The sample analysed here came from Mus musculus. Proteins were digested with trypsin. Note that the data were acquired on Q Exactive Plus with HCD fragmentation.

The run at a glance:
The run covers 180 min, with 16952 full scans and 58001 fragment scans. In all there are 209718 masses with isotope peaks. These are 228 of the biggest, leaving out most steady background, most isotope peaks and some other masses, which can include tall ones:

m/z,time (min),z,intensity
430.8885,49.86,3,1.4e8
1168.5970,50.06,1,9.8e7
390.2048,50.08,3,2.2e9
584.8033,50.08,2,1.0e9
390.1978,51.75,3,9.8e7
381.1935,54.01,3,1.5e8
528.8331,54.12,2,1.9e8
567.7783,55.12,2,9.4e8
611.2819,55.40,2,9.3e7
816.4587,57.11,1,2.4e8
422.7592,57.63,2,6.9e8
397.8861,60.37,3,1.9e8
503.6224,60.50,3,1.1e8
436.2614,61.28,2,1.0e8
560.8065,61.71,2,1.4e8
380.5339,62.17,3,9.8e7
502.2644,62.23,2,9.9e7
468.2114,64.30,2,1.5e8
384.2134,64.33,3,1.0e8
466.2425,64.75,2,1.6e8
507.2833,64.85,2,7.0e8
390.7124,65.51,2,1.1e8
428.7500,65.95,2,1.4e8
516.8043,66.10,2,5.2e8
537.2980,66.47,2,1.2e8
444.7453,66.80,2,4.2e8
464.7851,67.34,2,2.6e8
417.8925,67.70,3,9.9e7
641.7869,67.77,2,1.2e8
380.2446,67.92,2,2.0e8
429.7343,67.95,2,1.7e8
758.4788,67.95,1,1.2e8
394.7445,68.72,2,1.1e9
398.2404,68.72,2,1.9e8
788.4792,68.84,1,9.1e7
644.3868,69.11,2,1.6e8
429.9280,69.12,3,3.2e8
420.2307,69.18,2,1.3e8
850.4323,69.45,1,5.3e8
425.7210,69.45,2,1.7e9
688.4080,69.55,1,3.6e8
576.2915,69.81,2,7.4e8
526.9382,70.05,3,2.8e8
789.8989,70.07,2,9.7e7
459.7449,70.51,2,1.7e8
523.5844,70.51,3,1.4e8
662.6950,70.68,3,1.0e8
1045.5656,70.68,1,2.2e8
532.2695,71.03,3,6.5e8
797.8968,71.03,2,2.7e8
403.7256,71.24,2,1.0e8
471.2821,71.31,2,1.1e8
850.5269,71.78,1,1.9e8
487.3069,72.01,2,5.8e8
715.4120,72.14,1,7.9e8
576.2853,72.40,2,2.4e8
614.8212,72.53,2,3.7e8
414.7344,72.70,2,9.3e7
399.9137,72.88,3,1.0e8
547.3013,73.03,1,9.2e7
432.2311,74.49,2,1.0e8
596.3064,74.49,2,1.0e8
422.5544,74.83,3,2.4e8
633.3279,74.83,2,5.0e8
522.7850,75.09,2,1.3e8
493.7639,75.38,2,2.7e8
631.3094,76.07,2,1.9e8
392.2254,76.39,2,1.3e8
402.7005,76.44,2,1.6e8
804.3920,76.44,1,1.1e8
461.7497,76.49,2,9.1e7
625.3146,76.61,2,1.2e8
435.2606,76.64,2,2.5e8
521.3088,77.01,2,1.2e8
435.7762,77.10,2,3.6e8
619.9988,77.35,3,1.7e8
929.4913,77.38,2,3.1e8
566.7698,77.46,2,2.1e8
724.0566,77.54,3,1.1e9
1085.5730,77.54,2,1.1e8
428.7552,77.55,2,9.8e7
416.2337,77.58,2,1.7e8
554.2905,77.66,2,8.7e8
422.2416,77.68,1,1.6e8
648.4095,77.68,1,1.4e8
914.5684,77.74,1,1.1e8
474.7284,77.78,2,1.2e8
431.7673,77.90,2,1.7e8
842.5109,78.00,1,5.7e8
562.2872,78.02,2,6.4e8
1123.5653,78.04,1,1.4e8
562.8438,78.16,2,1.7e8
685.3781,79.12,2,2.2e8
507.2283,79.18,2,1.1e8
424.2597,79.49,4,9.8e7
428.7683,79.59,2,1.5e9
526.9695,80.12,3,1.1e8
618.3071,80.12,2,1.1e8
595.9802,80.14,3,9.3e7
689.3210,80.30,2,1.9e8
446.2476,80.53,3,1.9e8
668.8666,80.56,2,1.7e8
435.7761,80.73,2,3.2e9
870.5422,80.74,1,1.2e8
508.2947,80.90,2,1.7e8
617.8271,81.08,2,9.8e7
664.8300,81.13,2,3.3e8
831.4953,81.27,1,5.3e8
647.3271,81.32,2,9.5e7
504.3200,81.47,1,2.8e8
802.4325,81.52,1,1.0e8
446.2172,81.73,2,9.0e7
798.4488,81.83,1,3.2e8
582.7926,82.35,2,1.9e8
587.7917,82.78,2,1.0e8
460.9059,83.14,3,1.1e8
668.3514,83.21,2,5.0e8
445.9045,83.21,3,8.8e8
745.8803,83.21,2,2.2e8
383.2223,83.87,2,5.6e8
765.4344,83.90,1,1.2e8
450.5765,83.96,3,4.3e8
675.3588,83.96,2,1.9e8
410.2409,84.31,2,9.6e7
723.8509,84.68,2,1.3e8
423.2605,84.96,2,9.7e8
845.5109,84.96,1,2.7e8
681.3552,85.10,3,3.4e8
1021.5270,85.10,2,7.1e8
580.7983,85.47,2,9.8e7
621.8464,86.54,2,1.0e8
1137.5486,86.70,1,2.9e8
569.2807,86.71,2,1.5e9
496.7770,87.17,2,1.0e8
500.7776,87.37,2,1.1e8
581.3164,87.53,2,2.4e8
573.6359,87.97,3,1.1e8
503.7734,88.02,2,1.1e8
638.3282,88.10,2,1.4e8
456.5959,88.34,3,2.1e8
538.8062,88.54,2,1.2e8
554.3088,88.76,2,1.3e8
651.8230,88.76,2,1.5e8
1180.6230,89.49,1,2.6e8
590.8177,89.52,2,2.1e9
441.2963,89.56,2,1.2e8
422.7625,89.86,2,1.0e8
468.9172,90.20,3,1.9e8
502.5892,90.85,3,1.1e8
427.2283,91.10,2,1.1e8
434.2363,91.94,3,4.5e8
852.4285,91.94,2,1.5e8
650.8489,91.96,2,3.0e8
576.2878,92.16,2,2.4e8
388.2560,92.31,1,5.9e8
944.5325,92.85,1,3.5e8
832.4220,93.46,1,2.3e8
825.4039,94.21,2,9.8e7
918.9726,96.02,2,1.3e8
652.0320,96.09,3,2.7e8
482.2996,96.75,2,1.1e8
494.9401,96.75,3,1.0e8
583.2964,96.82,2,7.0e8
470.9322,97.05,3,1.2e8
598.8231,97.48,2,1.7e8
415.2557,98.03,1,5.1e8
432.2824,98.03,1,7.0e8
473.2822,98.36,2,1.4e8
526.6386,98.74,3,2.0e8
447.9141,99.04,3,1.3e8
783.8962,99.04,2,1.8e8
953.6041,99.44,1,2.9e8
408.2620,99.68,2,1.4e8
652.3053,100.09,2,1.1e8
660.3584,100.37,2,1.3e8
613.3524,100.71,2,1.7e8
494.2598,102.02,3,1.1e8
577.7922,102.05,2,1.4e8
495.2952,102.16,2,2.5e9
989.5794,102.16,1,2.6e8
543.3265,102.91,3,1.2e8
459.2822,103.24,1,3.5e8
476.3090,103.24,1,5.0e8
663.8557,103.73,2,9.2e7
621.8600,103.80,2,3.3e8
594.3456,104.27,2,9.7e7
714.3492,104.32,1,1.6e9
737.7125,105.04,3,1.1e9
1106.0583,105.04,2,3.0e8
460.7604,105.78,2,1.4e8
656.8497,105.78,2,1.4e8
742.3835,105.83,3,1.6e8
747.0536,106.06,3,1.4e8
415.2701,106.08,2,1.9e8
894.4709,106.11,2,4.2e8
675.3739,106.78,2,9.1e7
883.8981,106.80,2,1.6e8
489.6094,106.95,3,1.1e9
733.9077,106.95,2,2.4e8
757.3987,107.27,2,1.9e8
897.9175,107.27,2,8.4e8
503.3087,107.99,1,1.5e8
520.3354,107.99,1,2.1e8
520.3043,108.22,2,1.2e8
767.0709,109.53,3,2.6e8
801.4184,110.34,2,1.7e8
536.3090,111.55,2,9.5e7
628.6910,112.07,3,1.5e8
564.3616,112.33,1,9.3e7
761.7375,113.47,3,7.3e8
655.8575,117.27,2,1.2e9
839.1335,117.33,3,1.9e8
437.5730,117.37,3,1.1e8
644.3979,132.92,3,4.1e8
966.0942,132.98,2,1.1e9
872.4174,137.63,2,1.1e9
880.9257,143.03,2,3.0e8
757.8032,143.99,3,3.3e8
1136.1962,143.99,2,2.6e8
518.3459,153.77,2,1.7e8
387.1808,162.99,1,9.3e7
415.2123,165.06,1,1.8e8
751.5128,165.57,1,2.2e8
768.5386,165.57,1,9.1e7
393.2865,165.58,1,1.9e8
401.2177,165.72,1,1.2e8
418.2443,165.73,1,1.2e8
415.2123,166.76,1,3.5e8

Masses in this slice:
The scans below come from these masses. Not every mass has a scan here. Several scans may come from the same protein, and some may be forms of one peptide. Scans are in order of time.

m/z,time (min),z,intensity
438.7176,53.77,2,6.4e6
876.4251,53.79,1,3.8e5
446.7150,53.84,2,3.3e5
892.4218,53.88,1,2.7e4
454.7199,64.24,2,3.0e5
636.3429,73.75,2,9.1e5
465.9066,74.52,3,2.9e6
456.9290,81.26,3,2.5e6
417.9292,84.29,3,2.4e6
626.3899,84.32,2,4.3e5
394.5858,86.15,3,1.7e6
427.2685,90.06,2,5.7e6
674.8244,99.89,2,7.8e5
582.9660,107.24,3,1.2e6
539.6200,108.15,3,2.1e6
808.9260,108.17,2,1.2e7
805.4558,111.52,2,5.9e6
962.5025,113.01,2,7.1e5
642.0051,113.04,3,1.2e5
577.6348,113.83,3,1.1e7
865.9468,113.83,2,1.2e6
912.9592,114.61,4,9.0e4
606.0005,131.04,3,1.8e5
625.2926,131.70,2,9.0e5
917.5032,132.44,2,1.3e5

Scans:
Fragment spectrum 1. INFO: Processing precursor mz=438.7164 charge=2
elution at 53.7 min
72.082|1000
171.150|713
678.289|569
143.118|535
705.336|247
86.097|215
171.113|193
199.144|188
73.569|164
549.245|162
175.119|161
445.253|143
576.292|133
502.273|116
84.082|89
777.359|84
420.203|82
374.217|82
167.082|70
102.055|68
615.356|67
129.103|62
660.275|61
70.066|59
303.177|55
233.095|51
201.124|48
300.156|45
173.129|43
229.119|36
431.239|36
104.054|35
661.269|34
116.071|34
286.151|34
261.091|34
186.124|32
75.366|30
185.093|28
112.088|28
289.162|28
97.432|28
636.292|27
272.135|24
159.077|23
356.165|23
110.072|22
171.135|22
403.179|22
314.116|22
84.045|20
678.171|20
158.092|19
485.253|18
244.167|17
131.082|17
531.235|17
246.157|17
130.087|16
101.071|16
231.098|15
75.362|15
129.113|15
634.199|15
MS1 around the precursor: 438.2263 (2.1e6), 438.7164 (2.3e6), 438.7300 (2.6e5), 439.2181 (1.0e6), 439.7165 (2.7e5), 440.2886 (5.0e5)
Likeliest peptide: VVEEMNR
Probability: 0.99
Competing matches: n/a
Fragment ions:
m/z 72.08: imm. V
m/z 84.05: imm. E-H2O
m/z 102.06: imm. E
m/z 104.05: imm. M
m/z 112.09: imm. R-NH3
m/z 129.11: imm. R
m/z 158.09: y1-NH3
m/z 171.15: a2
m/z 175.12: y1
m/z 199.14: b2
m/z 201.12: VE-CO internal
m/z 229.12: VE internal
m/z 233.10: EM-CO internal
m/z 261.09: EM internal
m/z 272.14: y2-NH3
m/z 289.16: y2
m/z 403.18: y3-NH3
m/z 420.20: y3
m/z 531.24: y4-H2O
m/z 549.25: y4
m/z 660.28: y5-H2O
m/z 678.29: y5
m/z 777.36: y6

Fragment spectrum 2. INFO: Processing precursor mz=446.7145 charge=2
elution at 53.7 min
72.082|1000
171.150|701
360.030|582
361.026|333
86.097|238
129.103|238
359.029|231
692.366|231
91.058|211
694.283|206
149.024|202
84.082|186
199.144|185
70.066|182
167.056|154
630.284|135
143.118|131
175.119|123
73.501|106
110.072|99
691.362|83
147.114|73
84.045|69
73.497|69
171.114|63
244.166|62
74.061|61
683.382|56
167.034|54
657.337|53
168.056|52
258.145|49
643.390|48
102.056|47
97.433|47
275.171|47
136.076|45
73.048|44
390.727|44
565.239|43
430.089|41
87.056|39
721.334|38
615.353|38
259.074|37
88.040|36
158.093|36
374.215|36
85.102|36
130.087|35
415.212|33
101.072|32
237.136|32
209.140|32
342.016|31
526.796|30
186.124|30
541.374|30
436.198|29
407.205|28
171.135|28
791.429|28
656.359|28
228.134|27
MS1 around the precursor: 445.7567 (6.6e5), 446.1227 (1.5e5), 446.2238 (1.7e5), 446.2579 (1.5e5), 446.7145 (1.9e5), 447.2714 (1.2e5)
Relative to scan 1, this peptide measures about 16.00 Da heavier. The peaks in common include that scan's b2 and y1. Moved by the same mass: scan 1's y3 to 436.20, y4 to 565.24, y5 to 694.28.
Likeliest peptide: VVEEM[+15.9949]NR
Probability: 0.99
Competing matches: n/a
Fragment ions:
m/z 72.08: imm. V
m/z 84.05: imm. E-H2O
m/z 87.06: imm. N
m/z 102.06: imm. E
m/z 158.09: y1-NH3
m/z 171.15: a2
m/z 175.12: y1
m/z 199.14: b2
m/z 436.20: y3
m/z 565.24: y4
m/z 630.28: y5-CH4SO
m/z 694.28: y5

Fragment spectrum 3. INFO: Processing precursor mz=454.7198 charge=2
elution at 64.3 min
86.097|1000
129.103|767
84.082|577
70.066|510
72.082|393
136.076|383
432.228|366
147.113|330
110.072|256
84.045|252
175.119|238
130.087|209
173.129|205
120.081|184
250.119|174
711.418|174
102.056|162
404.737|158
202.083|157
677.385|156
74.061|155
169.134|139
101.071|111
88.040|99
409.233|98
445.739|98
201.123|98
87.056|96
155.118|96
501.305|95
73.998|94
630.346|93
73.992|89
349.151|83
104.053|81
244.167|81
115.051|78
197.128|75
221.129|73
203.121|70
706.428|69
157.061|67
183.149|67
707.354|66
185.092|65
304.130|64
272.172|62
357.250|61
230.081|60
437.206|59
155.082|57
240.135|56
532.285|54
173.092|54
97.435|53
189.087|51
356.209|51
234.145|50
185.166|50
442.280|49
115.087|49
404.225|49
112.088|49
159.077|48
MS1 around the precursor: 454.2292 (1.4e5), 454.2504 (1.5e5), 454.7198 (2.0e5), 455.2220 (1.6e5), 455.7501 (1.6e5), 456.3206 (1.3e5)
Likeliest peptide: SNFQPGMK
Probability: 0.98
Competing matches: n/a
Fragment ions:
m/z 70.07: imm. P
m/z 84.05: imm. Q-NH3
m/z 84.08: imm. K-NH3
m/z 87.06: imm. N
m/z 101.07: imm. Q
m/z 104.05: imm. M
m/z 120.08: imm. F
m/z 129.10: y1-H2O
m/z 130.09: y1-NH3
m/z 147.11: y1
m/z 202.08: b2
m/z 349.15: b3
m/z 432.23: y4
m/z 707.35: y6

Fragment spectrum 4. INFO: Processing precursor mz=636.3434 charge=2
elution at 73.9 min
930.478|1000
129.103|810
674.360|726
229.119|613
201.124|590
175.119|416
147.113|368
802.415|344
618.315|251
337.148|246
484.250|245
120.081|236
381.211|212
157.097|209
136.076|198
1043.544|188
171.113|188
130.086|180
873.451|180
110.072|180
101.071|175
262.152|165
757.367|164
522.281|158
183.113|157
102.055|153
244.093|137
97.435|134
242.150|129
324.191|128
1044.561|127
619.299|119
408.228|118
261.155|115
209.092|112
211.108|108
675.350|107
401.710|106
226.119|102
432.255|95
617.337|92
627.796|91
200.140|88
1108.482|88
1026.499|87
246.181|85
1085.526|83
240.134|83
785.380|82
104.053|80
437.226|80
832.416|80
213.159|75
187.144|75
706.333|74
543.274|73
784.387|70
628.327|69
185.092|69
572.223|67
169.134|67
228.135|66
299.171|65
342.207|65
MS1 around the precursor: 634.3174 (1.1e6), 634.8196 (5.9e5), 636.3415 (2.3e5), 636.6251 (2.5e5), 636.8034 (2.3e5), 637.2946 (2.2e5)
Likeliest peptide: EVIGAQGGQGLSR
Probability: 0.99
Competing matches: n/a
Fragment ions:
m/z 101.07: imm. Q
m/z 102.06: a1
m/z 171.11: IG internal
m/z 175.12: y1
m/z 201.12: a2
m/z 211.11: b2-H2O
m/z 213.16: VI internal
m/z 229.12: b2
m/z 242.15: IGA internal
m/z 262.15: y2
m/z 299.17: QGL internal
m/z 324.19: b3-H2O
m/z 342.21: b3
m/z 381.21: b4-H2O
m/z 401.71: y8(2+)
m/z 432.26: y4
m/z 437.23: y9(2+)
m/z 522.28: y11(2+)
m/z 617.34: y6
m/z 674.36: y7
m/z 785.38: y8-NH3
m/z 802.42: y8
m/z 873.45: y9
m/z 930.48: y10
m/z 1043.54: y11

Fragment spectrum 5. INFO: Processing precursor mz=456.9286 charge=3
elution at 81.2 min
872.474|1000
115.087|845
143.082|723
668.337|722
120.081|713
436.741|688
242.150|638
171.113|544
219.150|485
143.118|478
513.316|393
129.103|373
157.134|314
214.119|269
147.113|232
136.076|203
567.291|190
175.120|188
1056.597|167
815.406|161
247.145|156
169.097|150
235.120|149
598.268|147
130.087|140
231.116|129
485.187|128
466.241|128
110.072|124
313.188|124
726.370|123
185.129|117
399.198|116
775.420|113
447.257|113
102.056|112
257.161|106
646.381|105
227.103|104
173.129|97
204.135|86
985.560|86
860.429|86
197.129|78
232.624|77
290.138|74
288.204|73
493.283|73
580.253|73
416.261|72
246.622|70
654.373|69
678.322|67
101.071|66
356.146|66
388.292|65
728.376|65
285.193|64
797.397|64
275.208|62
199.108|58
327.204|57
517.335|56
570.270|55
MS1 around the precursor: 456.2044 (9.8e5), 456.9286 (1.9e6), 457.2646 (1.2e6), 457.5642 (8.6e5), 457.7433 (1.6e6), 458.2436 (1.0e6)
Likeliest peptide: AAAVALPEEELKK
Probability: 0.90
Competing matches: n/a
Fragment ions:
m/z 102.06: imm. E
m/z 115.09: a2
m/z 129.10: y1-H2O
m/z 130.09: y1-NH3
m/z 143.08: b2
m/z 147.11: y1
m/z 214.12: b3
m/z 242.15: AAV internal
m/z 275.21: y2
m/z 285.19: a4
m/z 313.19: b4
m/z 356.15: PEE internal
m/z 388.29: y3
m/z 436.74: y7(2+)
m/z 485.19: PEEE internal
m/z 493.28: y8(2+)
m/z 517.34: y4
m/z 646.38: y5
m/z 726.37: PEEELK internal
m/z 775.42: y6
m/z 872.47: y7
m/z 985.56: y8
m/z 1056.60: y9
Another precursor seems to contribute: VFTTGFSR [z=2] - y1 175.12, b2 247.15, y4 466.24, y5 567.29, y6 668.34, y7 815.41

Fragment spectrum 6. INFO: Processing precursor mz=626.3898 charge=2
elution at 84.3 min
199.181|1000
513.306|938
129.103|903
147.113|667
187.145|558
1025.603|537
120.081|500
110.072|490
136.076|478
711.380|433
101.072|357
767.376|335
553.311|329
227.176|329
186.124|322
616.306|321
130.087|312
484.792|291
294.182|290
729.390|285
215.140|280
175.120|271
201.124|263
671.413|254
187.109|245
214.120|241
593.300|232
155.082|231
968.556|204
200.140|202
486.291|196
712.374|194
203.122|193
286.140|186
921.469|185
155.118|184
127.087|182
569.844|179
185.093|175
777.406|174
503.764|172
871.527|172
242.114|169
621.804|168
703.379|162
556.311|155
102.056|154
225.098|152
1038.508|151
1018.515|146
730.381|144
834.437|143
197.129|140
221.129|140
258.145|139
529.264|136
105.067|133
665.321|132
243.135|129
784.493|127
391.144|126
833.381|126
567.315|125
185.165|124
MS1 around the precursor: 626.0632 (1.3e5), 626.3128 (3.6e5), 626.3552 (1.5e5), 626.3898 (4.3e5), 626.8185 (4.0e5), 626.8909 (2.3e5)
Likeliest peptide: LIGPSLGKPLEK
Probability: 0.99
Competing matches: n/a
Fragment ions:
m/z 102.06: imm. E
m/z 129.10: y1-H2O
m/z 130.09: y1-NH3
m/z 147.11: y1
m/z 199.18: a2
m/z 227.18: b2
m/z 242.11: GPS internal
m/z 258.15: y2-H2O
m/z 484.79: y9(2+)
m/z 486.29: y4
m/z 513.31: y10(2+)
m/z 569.84: y11(2+)
m/z 671.41: y6
m/z 784.49: y7
m/z 871.53: y8
m/z 1025.60: y10

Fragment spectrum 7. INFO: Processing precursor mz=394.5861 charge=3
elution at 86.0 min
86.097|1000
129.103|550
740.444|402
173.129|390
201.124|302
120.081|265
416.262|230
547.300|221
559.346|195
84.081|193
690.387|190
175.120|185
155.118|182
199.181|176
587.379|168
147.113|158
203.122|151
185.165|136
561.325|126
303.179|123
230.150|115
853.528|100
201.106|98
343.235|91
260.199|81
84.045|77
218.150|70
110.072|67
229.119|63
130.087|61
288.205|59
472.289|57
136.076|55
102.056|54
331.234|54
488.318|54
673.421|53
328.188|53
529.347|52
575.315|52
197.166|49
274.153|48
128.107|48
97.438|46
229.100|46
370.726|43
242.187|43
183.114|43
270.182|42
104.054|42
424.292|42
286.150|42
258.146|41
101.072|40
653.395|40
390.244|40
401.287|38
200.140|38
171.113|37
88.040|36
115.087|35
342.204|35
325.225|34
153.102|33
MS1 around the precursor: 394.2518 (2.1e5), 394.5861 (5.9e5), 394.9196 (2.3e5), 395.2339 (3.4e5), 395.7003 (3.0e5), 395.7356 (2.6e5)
Likeliest peptide: VTKLPNILQR
Probability: 0.99
Competing matches: n/a
Fragment ions:
m/z 84.05: imm. Q-NH3
m/z 84.08: imm. K-NH3
m/z 86.10: imm. L/I
m/z 101.07: imm. Q
m/z 173.13: a2
m/z 175.12: y1
m/z 183.11: b2-H2O
m/z 201.12: b2
m/z 270.18: b5(2+)
m/z 286.15: y2-NH3
m/z 303.18: y2
m/z 325.23: TKL-H2O internal
m/z 343.24: TKL internal
m/z 370.73: y6(2+)
m/z 416.26: y3
m/z 424.29: b4-H2O
m/z 529.35: y4
m/z 653.40: b6
m/z 740.44: y6
m/z 853.53: y7

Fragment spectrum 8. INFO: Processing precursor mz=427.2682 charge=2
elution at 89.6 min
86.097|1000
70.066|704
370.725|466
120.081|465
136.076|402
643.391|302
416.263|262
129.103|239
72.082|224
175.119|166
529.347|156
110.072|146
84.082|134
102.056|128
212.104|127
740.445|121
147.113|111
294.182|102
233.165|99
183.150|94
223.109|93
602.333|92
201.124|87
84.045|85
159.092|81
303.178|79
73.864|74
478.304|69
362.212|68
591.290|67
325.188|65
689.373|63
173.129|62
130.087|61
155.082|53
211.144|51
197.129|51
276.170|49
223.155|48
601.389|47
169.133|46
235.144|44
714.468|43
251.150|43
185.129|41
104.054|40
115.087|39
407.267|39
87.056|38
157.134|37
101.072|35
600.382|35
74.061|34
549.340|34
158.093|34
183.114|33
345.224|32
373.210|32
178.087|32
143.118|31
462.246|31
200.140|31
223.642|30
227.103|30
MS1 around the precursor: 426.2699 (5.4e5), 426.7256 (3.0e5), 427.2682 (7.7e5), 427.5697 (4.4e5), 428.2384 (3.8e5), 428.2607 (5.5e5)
Against scan 7, the neutral mass is about 328.21 Da lighter. Recurring here: scan 7's y1, y2, y3, y4, y6 and y6(2+). Shifted by that mass: scan 7's b6 to 325.19 (b3 here).
Likeliest peptide: LPNILQR
Probability: 0.99
Competing matches: n/a
Fragment ions:
m/z 70.07: imm. P
m/z 84.05: imm. Q-NH3
m/z 86.10: imm. L/I
m/z 87.06: imm. N
m/z 101.07: imm. Q
m/z 158.09: y1-NH3
m/z 175.12: y1
m/z 183.15: a2
m/z 211.14: b2
m/z 212.10: PN internal
m/z 303.18: y2
m/z 325.19: b3
m/z 362.21: y6-NH3(2+)
m/z 370.73: y6(2+)
m/z 416.26: y3
m/z 529.35: y4
m/z 643.39: y5
m/z 740.45: y6

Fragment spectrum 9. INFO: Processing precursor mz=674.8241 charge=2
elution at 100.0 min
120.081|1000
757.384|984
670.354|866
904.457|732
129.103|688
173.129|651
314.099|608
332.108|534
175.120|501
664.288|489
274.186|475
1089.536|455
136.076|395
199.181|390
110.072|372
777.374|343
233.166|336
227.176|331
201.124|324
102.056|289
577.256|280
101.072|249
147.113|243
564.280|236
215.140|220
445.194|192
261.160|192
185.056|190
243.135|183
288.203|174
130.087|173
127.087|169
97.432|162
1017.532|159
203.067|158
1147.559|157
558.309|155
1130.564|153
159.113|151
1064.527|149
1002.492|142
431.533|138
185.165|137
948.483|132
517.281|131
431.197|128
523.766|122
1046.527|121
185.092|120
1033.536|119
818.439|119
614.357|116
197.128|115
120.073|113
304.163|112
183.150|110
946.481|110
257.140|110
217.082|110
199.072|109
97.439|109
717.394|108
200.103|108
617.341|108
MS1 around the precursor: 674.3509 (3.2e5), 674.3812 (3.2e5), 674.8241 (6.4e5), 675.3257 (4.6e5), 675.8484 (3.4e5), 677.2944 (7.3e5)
Likeliest peptide: DSELFSPPSDVR
Probability: 0.99
Competing matches: n/a
Fragment ions:
m/z 102.06: imm. E
m/z 120.08: imm. F
m/z 175.12: y1
m/z 185.06: b2-H2O
m/z 203.07: b2
m/z 274.19: y2
m/z 314.10: b3-H2O
m/z 332.11: b3
m/z 445.19: b4
m/z 670.35: y6
m/z 757.38: y7
m/z 904.46: y8
m/z 1017.53: y9

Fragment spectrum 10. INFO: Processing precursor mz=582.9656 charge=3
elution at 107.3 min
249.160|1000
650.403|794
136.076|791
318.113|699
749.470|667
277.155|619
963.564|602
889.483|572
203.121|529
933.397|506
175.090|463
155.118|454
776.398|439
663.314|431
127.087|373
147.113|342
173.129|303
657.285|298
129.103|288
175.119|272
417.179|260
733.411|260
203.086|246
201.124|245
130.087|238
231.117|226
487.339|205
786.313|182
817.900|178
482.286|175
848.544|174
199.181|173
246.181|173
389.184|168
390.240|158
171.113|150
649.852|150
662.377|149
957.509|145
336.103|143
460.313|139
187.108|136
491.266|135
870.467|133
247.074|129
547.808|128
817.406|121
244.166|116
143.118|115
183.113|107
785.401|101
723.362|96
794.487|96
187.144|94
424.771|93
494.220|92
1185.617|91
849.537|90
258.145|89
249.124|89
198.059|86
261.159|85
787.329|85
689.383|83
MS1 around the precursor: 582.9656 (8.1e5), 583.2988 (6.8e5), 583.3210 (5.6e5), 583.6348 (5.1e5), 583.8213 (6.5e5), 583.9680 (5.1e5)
Likeliest peptide: LGMM[+15.9949]IDLSHASDTLVK
Probability: 0.65
Competing matches: LGM[+15.9949]MIDLSHASDTLVK 0.25
The fragments leave the site open.
Fragment ions (best match):
m/z 129.10: y1-H2O
m/z 130.09: y1-NH3
m/z 143.12: a2
m/z 147.11: y1
m/z 171.11: b2
m/z 246.18: y2
m/z 460.31: y4
m/z 649.85: y12(2+)
m/z 662.38: y6
m/z 723.36: y13(2+)
m/z 733.41: y7
m/z 785.40: y15-CH4SO(2+)
m/z 817.41: y15(2+)
m/z 870.47: y8
m/z 957.51: y9
m/z 1185.62: y11

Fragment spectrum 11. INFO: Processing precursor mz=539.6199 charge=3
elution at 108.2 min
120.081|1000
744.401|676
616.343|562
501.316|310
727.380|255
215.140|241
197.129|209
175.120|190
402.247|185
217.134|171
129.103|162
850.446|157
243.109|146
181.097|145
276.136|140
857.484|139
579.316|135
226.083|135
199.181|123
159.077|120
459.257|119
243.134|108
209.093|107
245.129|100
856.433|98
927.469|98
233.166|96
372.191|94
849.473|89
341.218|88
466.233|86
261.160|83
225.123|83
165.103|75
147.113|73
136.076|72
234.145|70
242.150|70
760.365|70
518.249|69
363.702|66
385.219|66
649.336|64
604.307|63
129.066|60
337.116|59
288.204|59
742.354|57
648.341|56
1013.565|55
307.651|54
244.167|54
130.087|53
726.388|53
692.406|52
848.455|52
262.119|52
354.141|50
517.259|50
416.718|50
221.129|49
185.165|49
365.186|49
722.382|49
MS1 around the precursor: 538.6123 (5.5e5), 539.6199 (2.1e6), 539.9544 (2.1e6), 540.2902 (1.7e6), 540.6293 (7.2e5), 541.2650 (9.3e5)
Likeliest peptide: ELFQNQLQDVNLR
Probability: 0.99
Competing matches: n/a
Fragment ions:
m/z 120.08: imm. F
m/z 175.12: y1
m/z 215.14: a2
m/z 225.12: b2-H2O
m/z 233.17: LF-CO internal
m/z 242.15: QL internal
m/z 243.11: QN internal
m/z 243.13: b2
m/z 261.16: LF internal
m/z 276.14: FQ internal
m/z 288.20: y2
m/z 363.70: y6-H2O(2+)
m/z 372.19: b3-H2O
m/z 385.22: y3-NH3
m/z 402.25: y3
m/z 501.32: y4
m/z 616.34: y5
m/z 726.39: y6-H2O
m/z 727.38: y6-NH3
m/z 742.35: b6-H2O
m/z 744.40: y6
m/z 760.37: b6
m/z 857.48: y7

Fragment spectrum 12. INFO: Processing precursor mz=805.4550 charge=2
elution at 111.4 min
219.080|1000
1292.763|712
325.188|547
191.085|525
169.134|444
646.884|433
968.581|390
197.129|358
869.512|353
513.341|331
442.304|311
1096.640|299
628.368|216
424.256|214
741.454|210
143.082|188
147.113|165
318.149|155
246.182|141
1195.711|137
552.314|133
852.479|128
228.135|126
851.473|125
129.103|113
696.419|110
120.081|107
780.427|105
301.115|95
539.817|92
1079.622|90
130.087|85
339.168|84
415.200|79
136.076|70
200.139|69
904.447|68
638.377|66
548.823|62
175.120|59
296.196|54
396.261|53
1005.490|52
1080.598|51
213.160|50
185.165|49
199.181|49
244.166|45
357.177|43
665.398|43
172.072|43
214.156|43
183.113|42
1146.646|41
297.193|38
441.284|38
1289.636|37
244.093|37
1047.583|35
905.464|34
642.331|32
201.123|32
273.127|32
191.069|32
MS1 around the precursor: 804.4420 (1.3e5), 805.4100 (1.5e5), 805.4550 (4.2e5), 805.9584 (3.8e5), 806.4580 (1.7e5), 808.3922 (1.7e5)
Likeliest peptide: SMVPVQVQLDAPVVK
Probability: 0.99
Competing matches: n/a
Fragment ions:
m/z 129.10: y1-H2O
m/z 130.09: y1-NH3
m/z 147.11: y1
m/z 169.13: VP-CO internal
m/z 191.09: a2
m/z 197.13: VP internal
m/z 200.14: VQ-CO internal
m/z 219.08: b2
m/z 228.14: VQ internal
m/z 246.18: y2
m/z 296.20: VPV internal
m/z 318.15: b3
m/z 325.19: PVQ internal
m/z 357.18: QLD internal
m/z 415.20: b4
m/z 424.26: VPVQ internal
m/z 442.30: y4
m/z 513.34: y5
m/z 539.82: y10-H2O(2+)
m/z 548.82: y10(2+)
m/z 552.31: PVQVQ internal
m/z 628.37: y6
m/z 638.38: y12-NH3(2+)
m/z 642.33: b6
m/z 646.88: y12(2+)
m/z 665.40: PVQVQL internal
m/z 696.42: y13(2+)
m/z 741.45: y7
m/z 852.48: y8-NH3
m/z 869.51: y8
m/z 968.58: y9
m/z 1079.62: y10-NH3
m/z 1096.64: y10
m/z 1195.71: y11
m/z 1292.76: y12

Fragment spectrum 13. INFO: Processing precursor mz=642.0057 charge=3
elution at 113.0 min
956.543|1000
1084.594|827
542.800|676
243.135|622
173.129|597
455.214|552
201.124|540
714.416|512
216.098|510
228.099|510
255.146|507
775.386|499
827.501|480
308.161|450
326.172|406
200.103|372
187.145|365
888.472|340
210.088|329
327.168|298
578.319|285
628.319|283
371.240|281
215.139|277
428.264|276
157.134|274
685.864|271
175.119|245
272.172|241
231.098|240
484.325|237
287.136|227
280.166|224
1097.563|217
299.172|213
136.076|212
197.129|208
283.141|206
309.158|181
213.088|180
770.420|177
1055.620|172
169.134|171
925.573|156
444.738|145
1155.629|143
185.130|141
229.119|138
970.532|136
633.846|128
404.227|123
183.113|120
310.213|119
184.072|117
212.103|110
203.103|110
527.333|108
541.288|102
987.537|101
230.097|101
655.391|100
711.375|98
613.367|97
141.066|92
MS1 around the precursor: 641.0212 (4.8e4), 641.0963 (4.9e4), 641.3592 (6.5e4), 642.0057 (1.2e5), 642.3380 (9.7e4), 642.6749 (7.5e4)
Likeliest peptide: [-17.0265]-QTLEVSQAPVIFSHSAAR
Probability: 0.99
Competing matches: n/a
Fragment ions:
m/z 175.12: y1
m/z 213.09: b2
m/z 287.14: SQA internal
m/z 308.16: b3-H2O
m/z 310.21: PVI internal
m/z 326.17: b3
m/z 404.23: y4
m/z 444.74: y8(2+)
m/z 455.21: b4
m/z 541.29: y5
m/z 542.80: y10(2+)
m/z 578.32: y11(2+)
m/z 628.32: y6
m/z 685.86: y13(2+)
m/z 775.39: y7
m/z 888.47: y8
m/z 987.54: y9
m/z 1084.59: y10
m/z 1155.63: y11

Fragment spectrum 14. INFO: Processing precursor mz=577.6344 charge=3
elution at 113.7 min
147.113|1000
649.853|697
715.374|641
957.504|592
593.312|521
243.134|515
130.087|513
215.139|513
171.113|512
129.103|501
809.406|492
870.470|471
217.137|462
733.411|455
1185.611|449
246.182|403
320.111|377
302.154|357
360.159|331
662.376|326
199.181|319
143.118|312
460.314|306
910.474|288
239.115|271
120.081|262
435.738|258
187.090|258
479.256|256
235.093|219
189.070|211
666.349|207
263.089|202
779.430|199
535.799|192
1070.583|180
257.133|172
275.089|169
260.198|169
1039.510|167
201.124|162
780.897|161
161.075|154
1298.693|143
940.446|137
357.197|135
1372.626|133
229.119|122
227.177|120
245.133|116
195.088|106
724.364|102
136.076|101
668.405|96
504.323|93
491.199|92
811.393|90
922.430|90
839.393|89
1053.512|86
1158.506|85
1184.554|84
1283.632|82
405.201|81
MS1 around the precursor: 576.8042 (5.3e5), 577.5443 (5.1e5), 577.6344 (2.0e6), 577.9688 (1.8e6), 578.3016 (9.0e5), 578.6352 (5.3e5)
Likeliest peptide: LGMMIDLSHASDTLVK
Probability: 0.99
Competing matches: n/a
Fragment ions:
m/z 129.10: y1-H2O
m/z 130.09: y1-NH3
m/z 143.12: a2
m/z 147.11: y1
m/z 161.08: GM-CO internal
m/z 171.11: b2
m/z 189.07: GM internal
m/z 201.12: LS internal
m/z 215.14: TL internal
m/z 217.14: MI-CO internal
m/z 229.12: ID internal
m/z 235.09: MM-CO internal
m/z 245.13: MI internal
m/z 246.18: y2
m/z 263.09: MM internal
m/z 302.15: b3
m/z 320.11: GMM internal
m/z 360.16: MID internal
m/z 435.74: y8(2+)
m/z 460.31: y4
m/z 479.26: y9(2+)
m/z 491.20: MMID internal
m/z 535.80: y10(2+)
m/z 593.31: y11(2+)
m/z 649.85: y12(2+)
m/z 662.38: y6
m/z 715.37: y13(2+)
m/z 733.41: y7
m/z 780.90: y14(2+)
m/z 809.41: y15(2+)
m/z 870.47: y8
m/z 957.50: y9
m/z 1070.58: y10
m/z 1185.61: y11
m/z 1298.69: y12
m/z 1372.63: b13

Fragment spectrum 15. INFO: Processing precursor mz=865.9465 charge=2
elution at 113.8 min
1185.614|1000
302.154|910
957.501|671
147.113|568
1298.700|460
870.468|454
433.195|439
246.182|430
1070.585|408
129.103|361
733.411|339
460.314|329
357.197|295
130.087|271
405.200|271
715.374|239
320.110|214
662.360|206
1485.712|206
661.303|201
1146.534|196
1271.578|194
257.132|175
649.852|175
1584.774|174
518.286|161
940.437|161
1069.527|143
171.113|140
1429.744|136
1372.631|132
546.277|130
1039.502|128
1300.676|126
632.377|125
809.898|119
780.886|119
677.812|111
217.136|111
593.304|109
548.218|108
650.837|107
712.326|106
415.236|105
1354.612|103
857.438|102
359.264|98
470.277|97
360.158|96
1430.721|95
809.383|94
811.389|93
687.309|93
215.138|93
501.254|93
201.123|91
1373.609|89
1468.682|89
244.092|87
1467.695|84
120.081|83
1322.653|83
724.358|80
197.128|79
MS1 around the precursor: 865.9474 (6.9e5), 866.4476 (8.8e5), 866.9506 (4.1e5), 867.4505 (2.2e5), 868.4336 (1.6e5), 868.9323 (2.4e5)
Same neutral mass as scan 14, at another charge and at about the same time. Recurring here: scan 14's y9, y10, y11, y11(2+), y12, y12(2+), y13(2+) and y14(2+).
Likeliest peptide: LGMMIDLSHASDTLVK
Probability: 0.99
Competing matches: n/a
Fragment ions:
m/z 129.10: y1-H2O
m/z 130.09: y1-NH3
m/z 147.11: y1
m/z 171.11: b2
m/z 197.13: TL-H2O internal
m/z 201.12: LS internal
m/z 215.14: TL internal
m/z 246.18: y2
m/z 302.15: b3
m/z 320.11: GMM internal
m/z 359.26: y3
m/z 360.16: MID internal
m/z 405.20: a4
m/z 433.20: b4
m/z 460.31: y4
m/z 518.29: a5
m/z 546.28: b5
m/z 593.30: y11(2+)
m/z 649.85: y12(2+)
m/z 661.30: b6
m/z 677.81: b13-H2O(2+)
m/z 715.37: y13(2+)
m/z 733.41: y7
m/z 780.89: y14(2+)
m/z 857.44: precursor-NH3(2+)
m/z 870.47: y8
m/z 957.50: y9
m/z 1069.53: b10
m/z 1070.59: y10
m/z 1185.61: y11
m/z 1271.58: b12
m/z 1298.70: y12
m/z 1354.61: b13-H2O
m/z 1372.63: b13
m/z 1429.74: y13
m/z 1467.70: b14-H2O
m/z 1485.71: b14
m/z 1584.77: b15

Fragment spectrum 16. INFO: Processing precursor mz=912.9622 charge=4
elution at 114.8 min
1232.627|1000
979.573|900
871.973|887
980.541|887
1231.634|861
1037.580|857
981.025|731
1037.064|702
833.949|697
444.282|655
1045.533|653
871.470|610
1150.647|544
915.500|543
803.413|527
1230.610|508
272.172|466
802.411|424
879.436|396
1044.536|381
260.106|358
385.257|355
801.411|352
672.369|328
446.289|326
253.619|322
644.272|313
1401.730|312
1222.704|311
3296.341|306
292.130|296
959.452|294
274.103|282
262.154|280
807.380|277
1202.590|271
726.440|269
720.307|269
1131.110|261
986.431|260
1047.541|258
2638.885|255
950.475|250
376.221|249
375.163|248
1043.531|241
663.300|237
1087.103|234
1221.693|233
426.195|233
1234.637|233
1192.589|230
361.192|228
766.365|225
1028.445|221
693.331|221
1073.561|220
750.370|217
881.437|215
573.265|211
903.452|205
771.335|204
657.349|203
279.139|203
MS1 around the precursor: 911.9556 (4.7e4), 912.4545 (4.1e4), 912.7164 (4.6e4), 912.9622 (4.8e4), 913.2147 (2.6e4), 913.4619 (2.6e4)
Likeliest peptide: QNHVTADDFMQTSVIGSNGYFLNKPALQGQPLR at M+2
Probability: 0.55
Competing matches: n/a
Fragment ions:
m/z 375.16: b7-NH3(2+)
m/z 385.26: y3
m/z 644.27: b11(2+)
m/z 979.57: y9
m/z 980.54: y18(2+)
m/z 1028.45: b9
m/z 1037.06: y19(2+)
m/z 1221.69: y11
m/z 1222.70: y11 isotope

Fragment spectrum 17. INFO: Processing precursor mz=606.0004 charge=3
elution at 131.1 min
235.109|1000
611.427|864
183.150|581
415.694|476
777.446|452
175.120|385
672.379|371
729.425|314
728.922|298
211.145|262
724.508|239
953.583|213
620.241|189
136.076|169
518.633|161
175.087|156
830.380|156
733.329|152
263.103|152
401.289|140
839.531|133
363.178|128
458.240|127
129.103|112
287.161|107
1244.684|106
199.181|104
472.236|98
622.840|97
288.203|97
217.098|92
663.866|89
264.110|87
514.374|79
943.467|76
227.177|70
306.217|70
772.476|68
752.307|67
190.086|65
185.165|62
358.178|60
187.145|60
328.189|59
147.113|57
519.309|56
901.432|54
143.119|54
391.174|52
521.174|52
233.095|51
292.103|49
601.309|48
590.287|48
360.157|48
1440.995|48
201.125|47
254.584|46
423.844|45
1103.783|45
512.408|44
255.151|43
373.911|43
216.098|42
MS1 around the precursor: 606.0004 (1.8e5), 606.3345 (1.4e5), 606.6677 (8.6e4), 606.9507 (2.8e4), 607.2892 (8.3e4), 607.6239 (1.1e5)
Likeliest peptide: DFPLVD[-18.0106]GHNDLPLLLR
Probability: 0.85
Competing matches: n/a
Fragment ions:
m/z 175.12: y1
m/z 183.15: PL-CO internal
m/z 199.18: LL-CO internal
m/z 211.15: PL internal
m/z 227.18: LL internal
m/z 235.11: a2
m/z 263.10: b2
m/z 288.20: y2
m/z 292.10: D[-18.0106]GH internal
m/z 306.22: y5(2+)
m/z 360.16: b3
m/z 391.17: VD[-18.0106]GH internal
m/z 401.29: y3
m/z 514.37: y4
m/z 518.63: y14(3+)
m/z 601.31: PLVD[-18.0106]GH internal
m/z 611.43: y5
m/z 622.84: y11(2+)
m/z 663.87: y12-NH3(2+)
m/z 672.38: y12(2+)
m/z 724.51: y6
m/z 728.92: y13(2+)
m/z 729.43: y13(2+) isotope
m/z 777.45: y14(2+)
m/z 839.53: y7
m/z 953.58: y8
m/z 1244.68: y11

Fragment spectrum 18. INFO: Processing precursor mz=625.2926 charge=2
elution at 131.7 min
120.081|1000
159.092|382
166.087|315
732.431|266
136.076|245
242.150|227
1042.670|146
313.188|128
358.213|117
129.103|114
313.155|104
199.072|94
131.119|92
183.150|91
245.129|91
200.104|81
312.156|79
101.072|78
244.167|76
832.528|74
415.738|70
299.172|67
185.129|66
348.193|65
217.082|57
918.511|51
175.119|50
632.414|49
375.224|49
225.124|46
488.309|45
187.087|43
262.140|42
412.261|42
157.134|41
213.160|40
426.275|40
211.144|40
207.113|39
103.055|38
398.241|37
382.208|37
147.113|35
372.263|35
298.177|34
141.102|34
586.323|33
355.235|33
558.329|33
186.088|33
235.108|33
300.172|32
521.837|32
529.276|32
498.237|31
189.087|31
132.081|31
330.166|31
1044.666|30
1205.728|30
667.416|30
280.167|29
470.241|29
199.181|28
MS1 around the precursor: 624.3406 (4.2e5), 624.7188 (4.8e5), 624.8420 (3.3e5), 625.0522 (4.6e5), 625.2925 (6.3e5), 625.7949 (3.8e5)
Likeliest peptide: LAGAFSSDTSFF
Probability: 0.90
Competing matches: n/a
Fragment ions:
m/z 120.08: imm. F
m/z 157.13: a2
m/z 166.09: y1
m/z 185.13: b2
m/z 200.10: AGA internal
m/z 242.15: b3
m/z 313.16: y2
m/z 313.19: b4
m/z 529.28: b6-H2O

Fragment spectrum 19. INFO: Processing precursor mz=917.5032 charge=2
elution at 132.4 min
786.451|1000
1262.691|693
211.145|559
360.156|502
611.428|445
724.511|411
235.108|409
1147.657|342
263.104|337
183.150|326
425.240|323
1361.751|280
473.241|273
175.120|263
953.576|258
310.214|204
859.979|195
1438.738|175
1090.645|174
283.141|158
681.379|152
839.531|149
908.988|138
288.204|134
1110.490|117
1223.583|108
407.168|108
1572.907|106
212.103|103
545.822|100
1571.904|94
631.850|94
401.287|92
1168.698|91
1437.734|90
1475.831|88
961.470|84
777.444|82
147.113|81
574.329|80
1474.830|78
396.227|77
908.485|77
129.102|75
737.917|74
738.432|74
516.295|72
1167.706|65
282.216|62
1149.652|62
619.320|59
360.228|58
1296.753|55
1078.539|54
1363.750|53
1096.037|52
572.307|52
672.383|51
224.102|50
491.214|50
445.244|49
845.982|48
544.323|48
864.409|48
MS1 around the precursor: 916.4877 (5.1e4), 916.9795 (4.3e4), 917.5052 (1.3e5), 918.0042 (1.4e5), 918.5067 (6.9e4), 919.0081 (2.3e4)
Against scan 17, this peptide measures about 18.01 Da heavier. Recurring here: scan 17's b3, y1, y2, y3, y5, y6, y7 and y8. Shifted by that mass, divided by the ion's charge: scan 17's y11 to 1262.69, y11(2+) to 631.85, y12(2+) to 681.38, y13(2+) to 737.92, y14(2+) to 786.45.
Likeliest peptide: DFPLVDGHNDLPLLLR
Probability: 0.99
Competing matches: n/a
Fragment ions:
m/z 175.12: y1
m/z 183.15: PL-CO internal
m/z 211.15: PL internal
m/z 235.11: a2
m/z 263.10: b2
m/z 288.20: y2
m/z 310.21: PLV internal
m/z 360.16: b3
m/z 401.29: y3
m/z 425.24: PLVD internal
m/z 445.24: a4
m/z 473.24: b4
m/z 545.82: y9(2+)
m/z 572.31: b5
m/z 574.33: y10(2+)
m/z 611.43: y5
m/z 619.32: PLVDGH internal
m/z 631.85: y11(2+)
m/z 672.38: y12-H2O(2+)
m/z 681.38: y12(2+)
m/z 724.51: y6
m/z 737.92: y13(2+)
m/z 777.44: y14-H2O(2+)
m/z 786.45: y14(2+)
m/z 839.53: y7
m/z 859.98: y15(2+)
m/z 908.49: precursor-H2O(2+)
m/z 908.99: precursor-NH3(2+)
m/z 953.58: y8
m/z 1090.65: y9
m/z 1110.49: b10
m/z 1147.66: y10
m/z 1223.58: b11
m/z 1262.69: y11
m/z 1361.75: y12
m/z 1474.83: y13
m/z 1475.83: y13 isotope
m/z 1571.90: y14
m/z 1572.91: y14 isotope

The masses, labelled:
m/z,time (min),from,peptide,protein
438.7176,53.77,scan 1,VVEEMNR,Dpep3
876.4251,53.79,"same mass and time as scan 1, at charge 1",VVEEMNR,Dpep3
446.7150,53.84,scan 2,VVEEM[+15.9949]NR,Dpep3
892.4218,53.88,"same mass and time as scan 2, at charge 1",VVEEM[+15.9949]NR,Dpep3
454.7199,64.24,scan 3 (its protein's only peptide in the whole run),SNFQPGMK,Sfmbt2 (rests on one peptide)
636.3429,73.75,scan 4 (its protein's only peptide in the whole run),EVIGAQGGQGLSR,Dcaf8l (rests on one peptide)
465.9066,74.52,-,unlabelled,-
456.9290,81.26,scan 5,AAAVALPEEELKK,Rab3gap1
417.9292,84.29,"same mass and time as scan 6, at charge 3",LIGPSLGKPLEK,Rab3gap1
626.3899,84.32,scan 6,LIGPSLGKPLEK,Rab3gap1
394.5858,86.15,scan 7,VTKLPNILQR,Dpep3
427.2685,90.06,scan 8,LPNILQR,Dpep3
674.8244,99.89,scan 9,DSELFSPPSDVR,Trmt5
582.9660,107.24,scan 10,LGMM[+15.9949]IDLSHASDTLVK (site uncertain),Dpep3
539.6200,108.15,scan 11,ELFQNQLQDVNLR,Dpep3
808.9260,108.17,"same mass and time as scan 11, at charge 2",ELFQNQLQDVNLR,Dpep3
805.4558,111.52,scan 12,SMVPVQVQLDAPVVK,Rcc1
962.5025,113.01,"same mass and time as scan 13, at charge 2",[-17.0265]-QTLEVSQAPVIFSHSAAR,Dpep3
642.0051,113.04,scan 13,[-17.0265]-QTLEVSQAPVIFSHSAAR,Dpep3
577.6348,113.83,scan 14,LGMMIDLSHASDTLVK,Dpep3
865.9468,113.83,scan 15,LGMMIDLSHASDTLVK,Dpep3
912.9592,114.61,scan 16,QNHVTADDFMQTSVIGSNGYFLNKPALQGQPLR at M+2 (uncertain),"Ehmt1, if the peptide is right"
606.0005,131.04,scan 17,DFPLVD[-18.0106]GHNDLPLLLR,Dpep3
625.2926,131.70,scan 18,LAGAFSSDTSFF,Rab3gap1
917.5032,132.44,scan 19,DFPLVDGHNDLPLLLR,Dpep3

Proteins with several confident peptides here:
- Scans 1, 2, 7, 8, 10, 11, 13, 14, 15, 17 and 19: 7 peptides of Dipeptidase 3 (Dpep3, Q9DA79). These scans cover residues 87-115, 251-291 and 451-460 of its 493 residues.
- Scans 5, 6 and 18: 3 peptides of Rab3 GTPase-activating protein catalytic subunit (Rab3gap1, Q80UJ7). These scans cover residues 39-50, 904-916 and 970-981 of its 981 residues.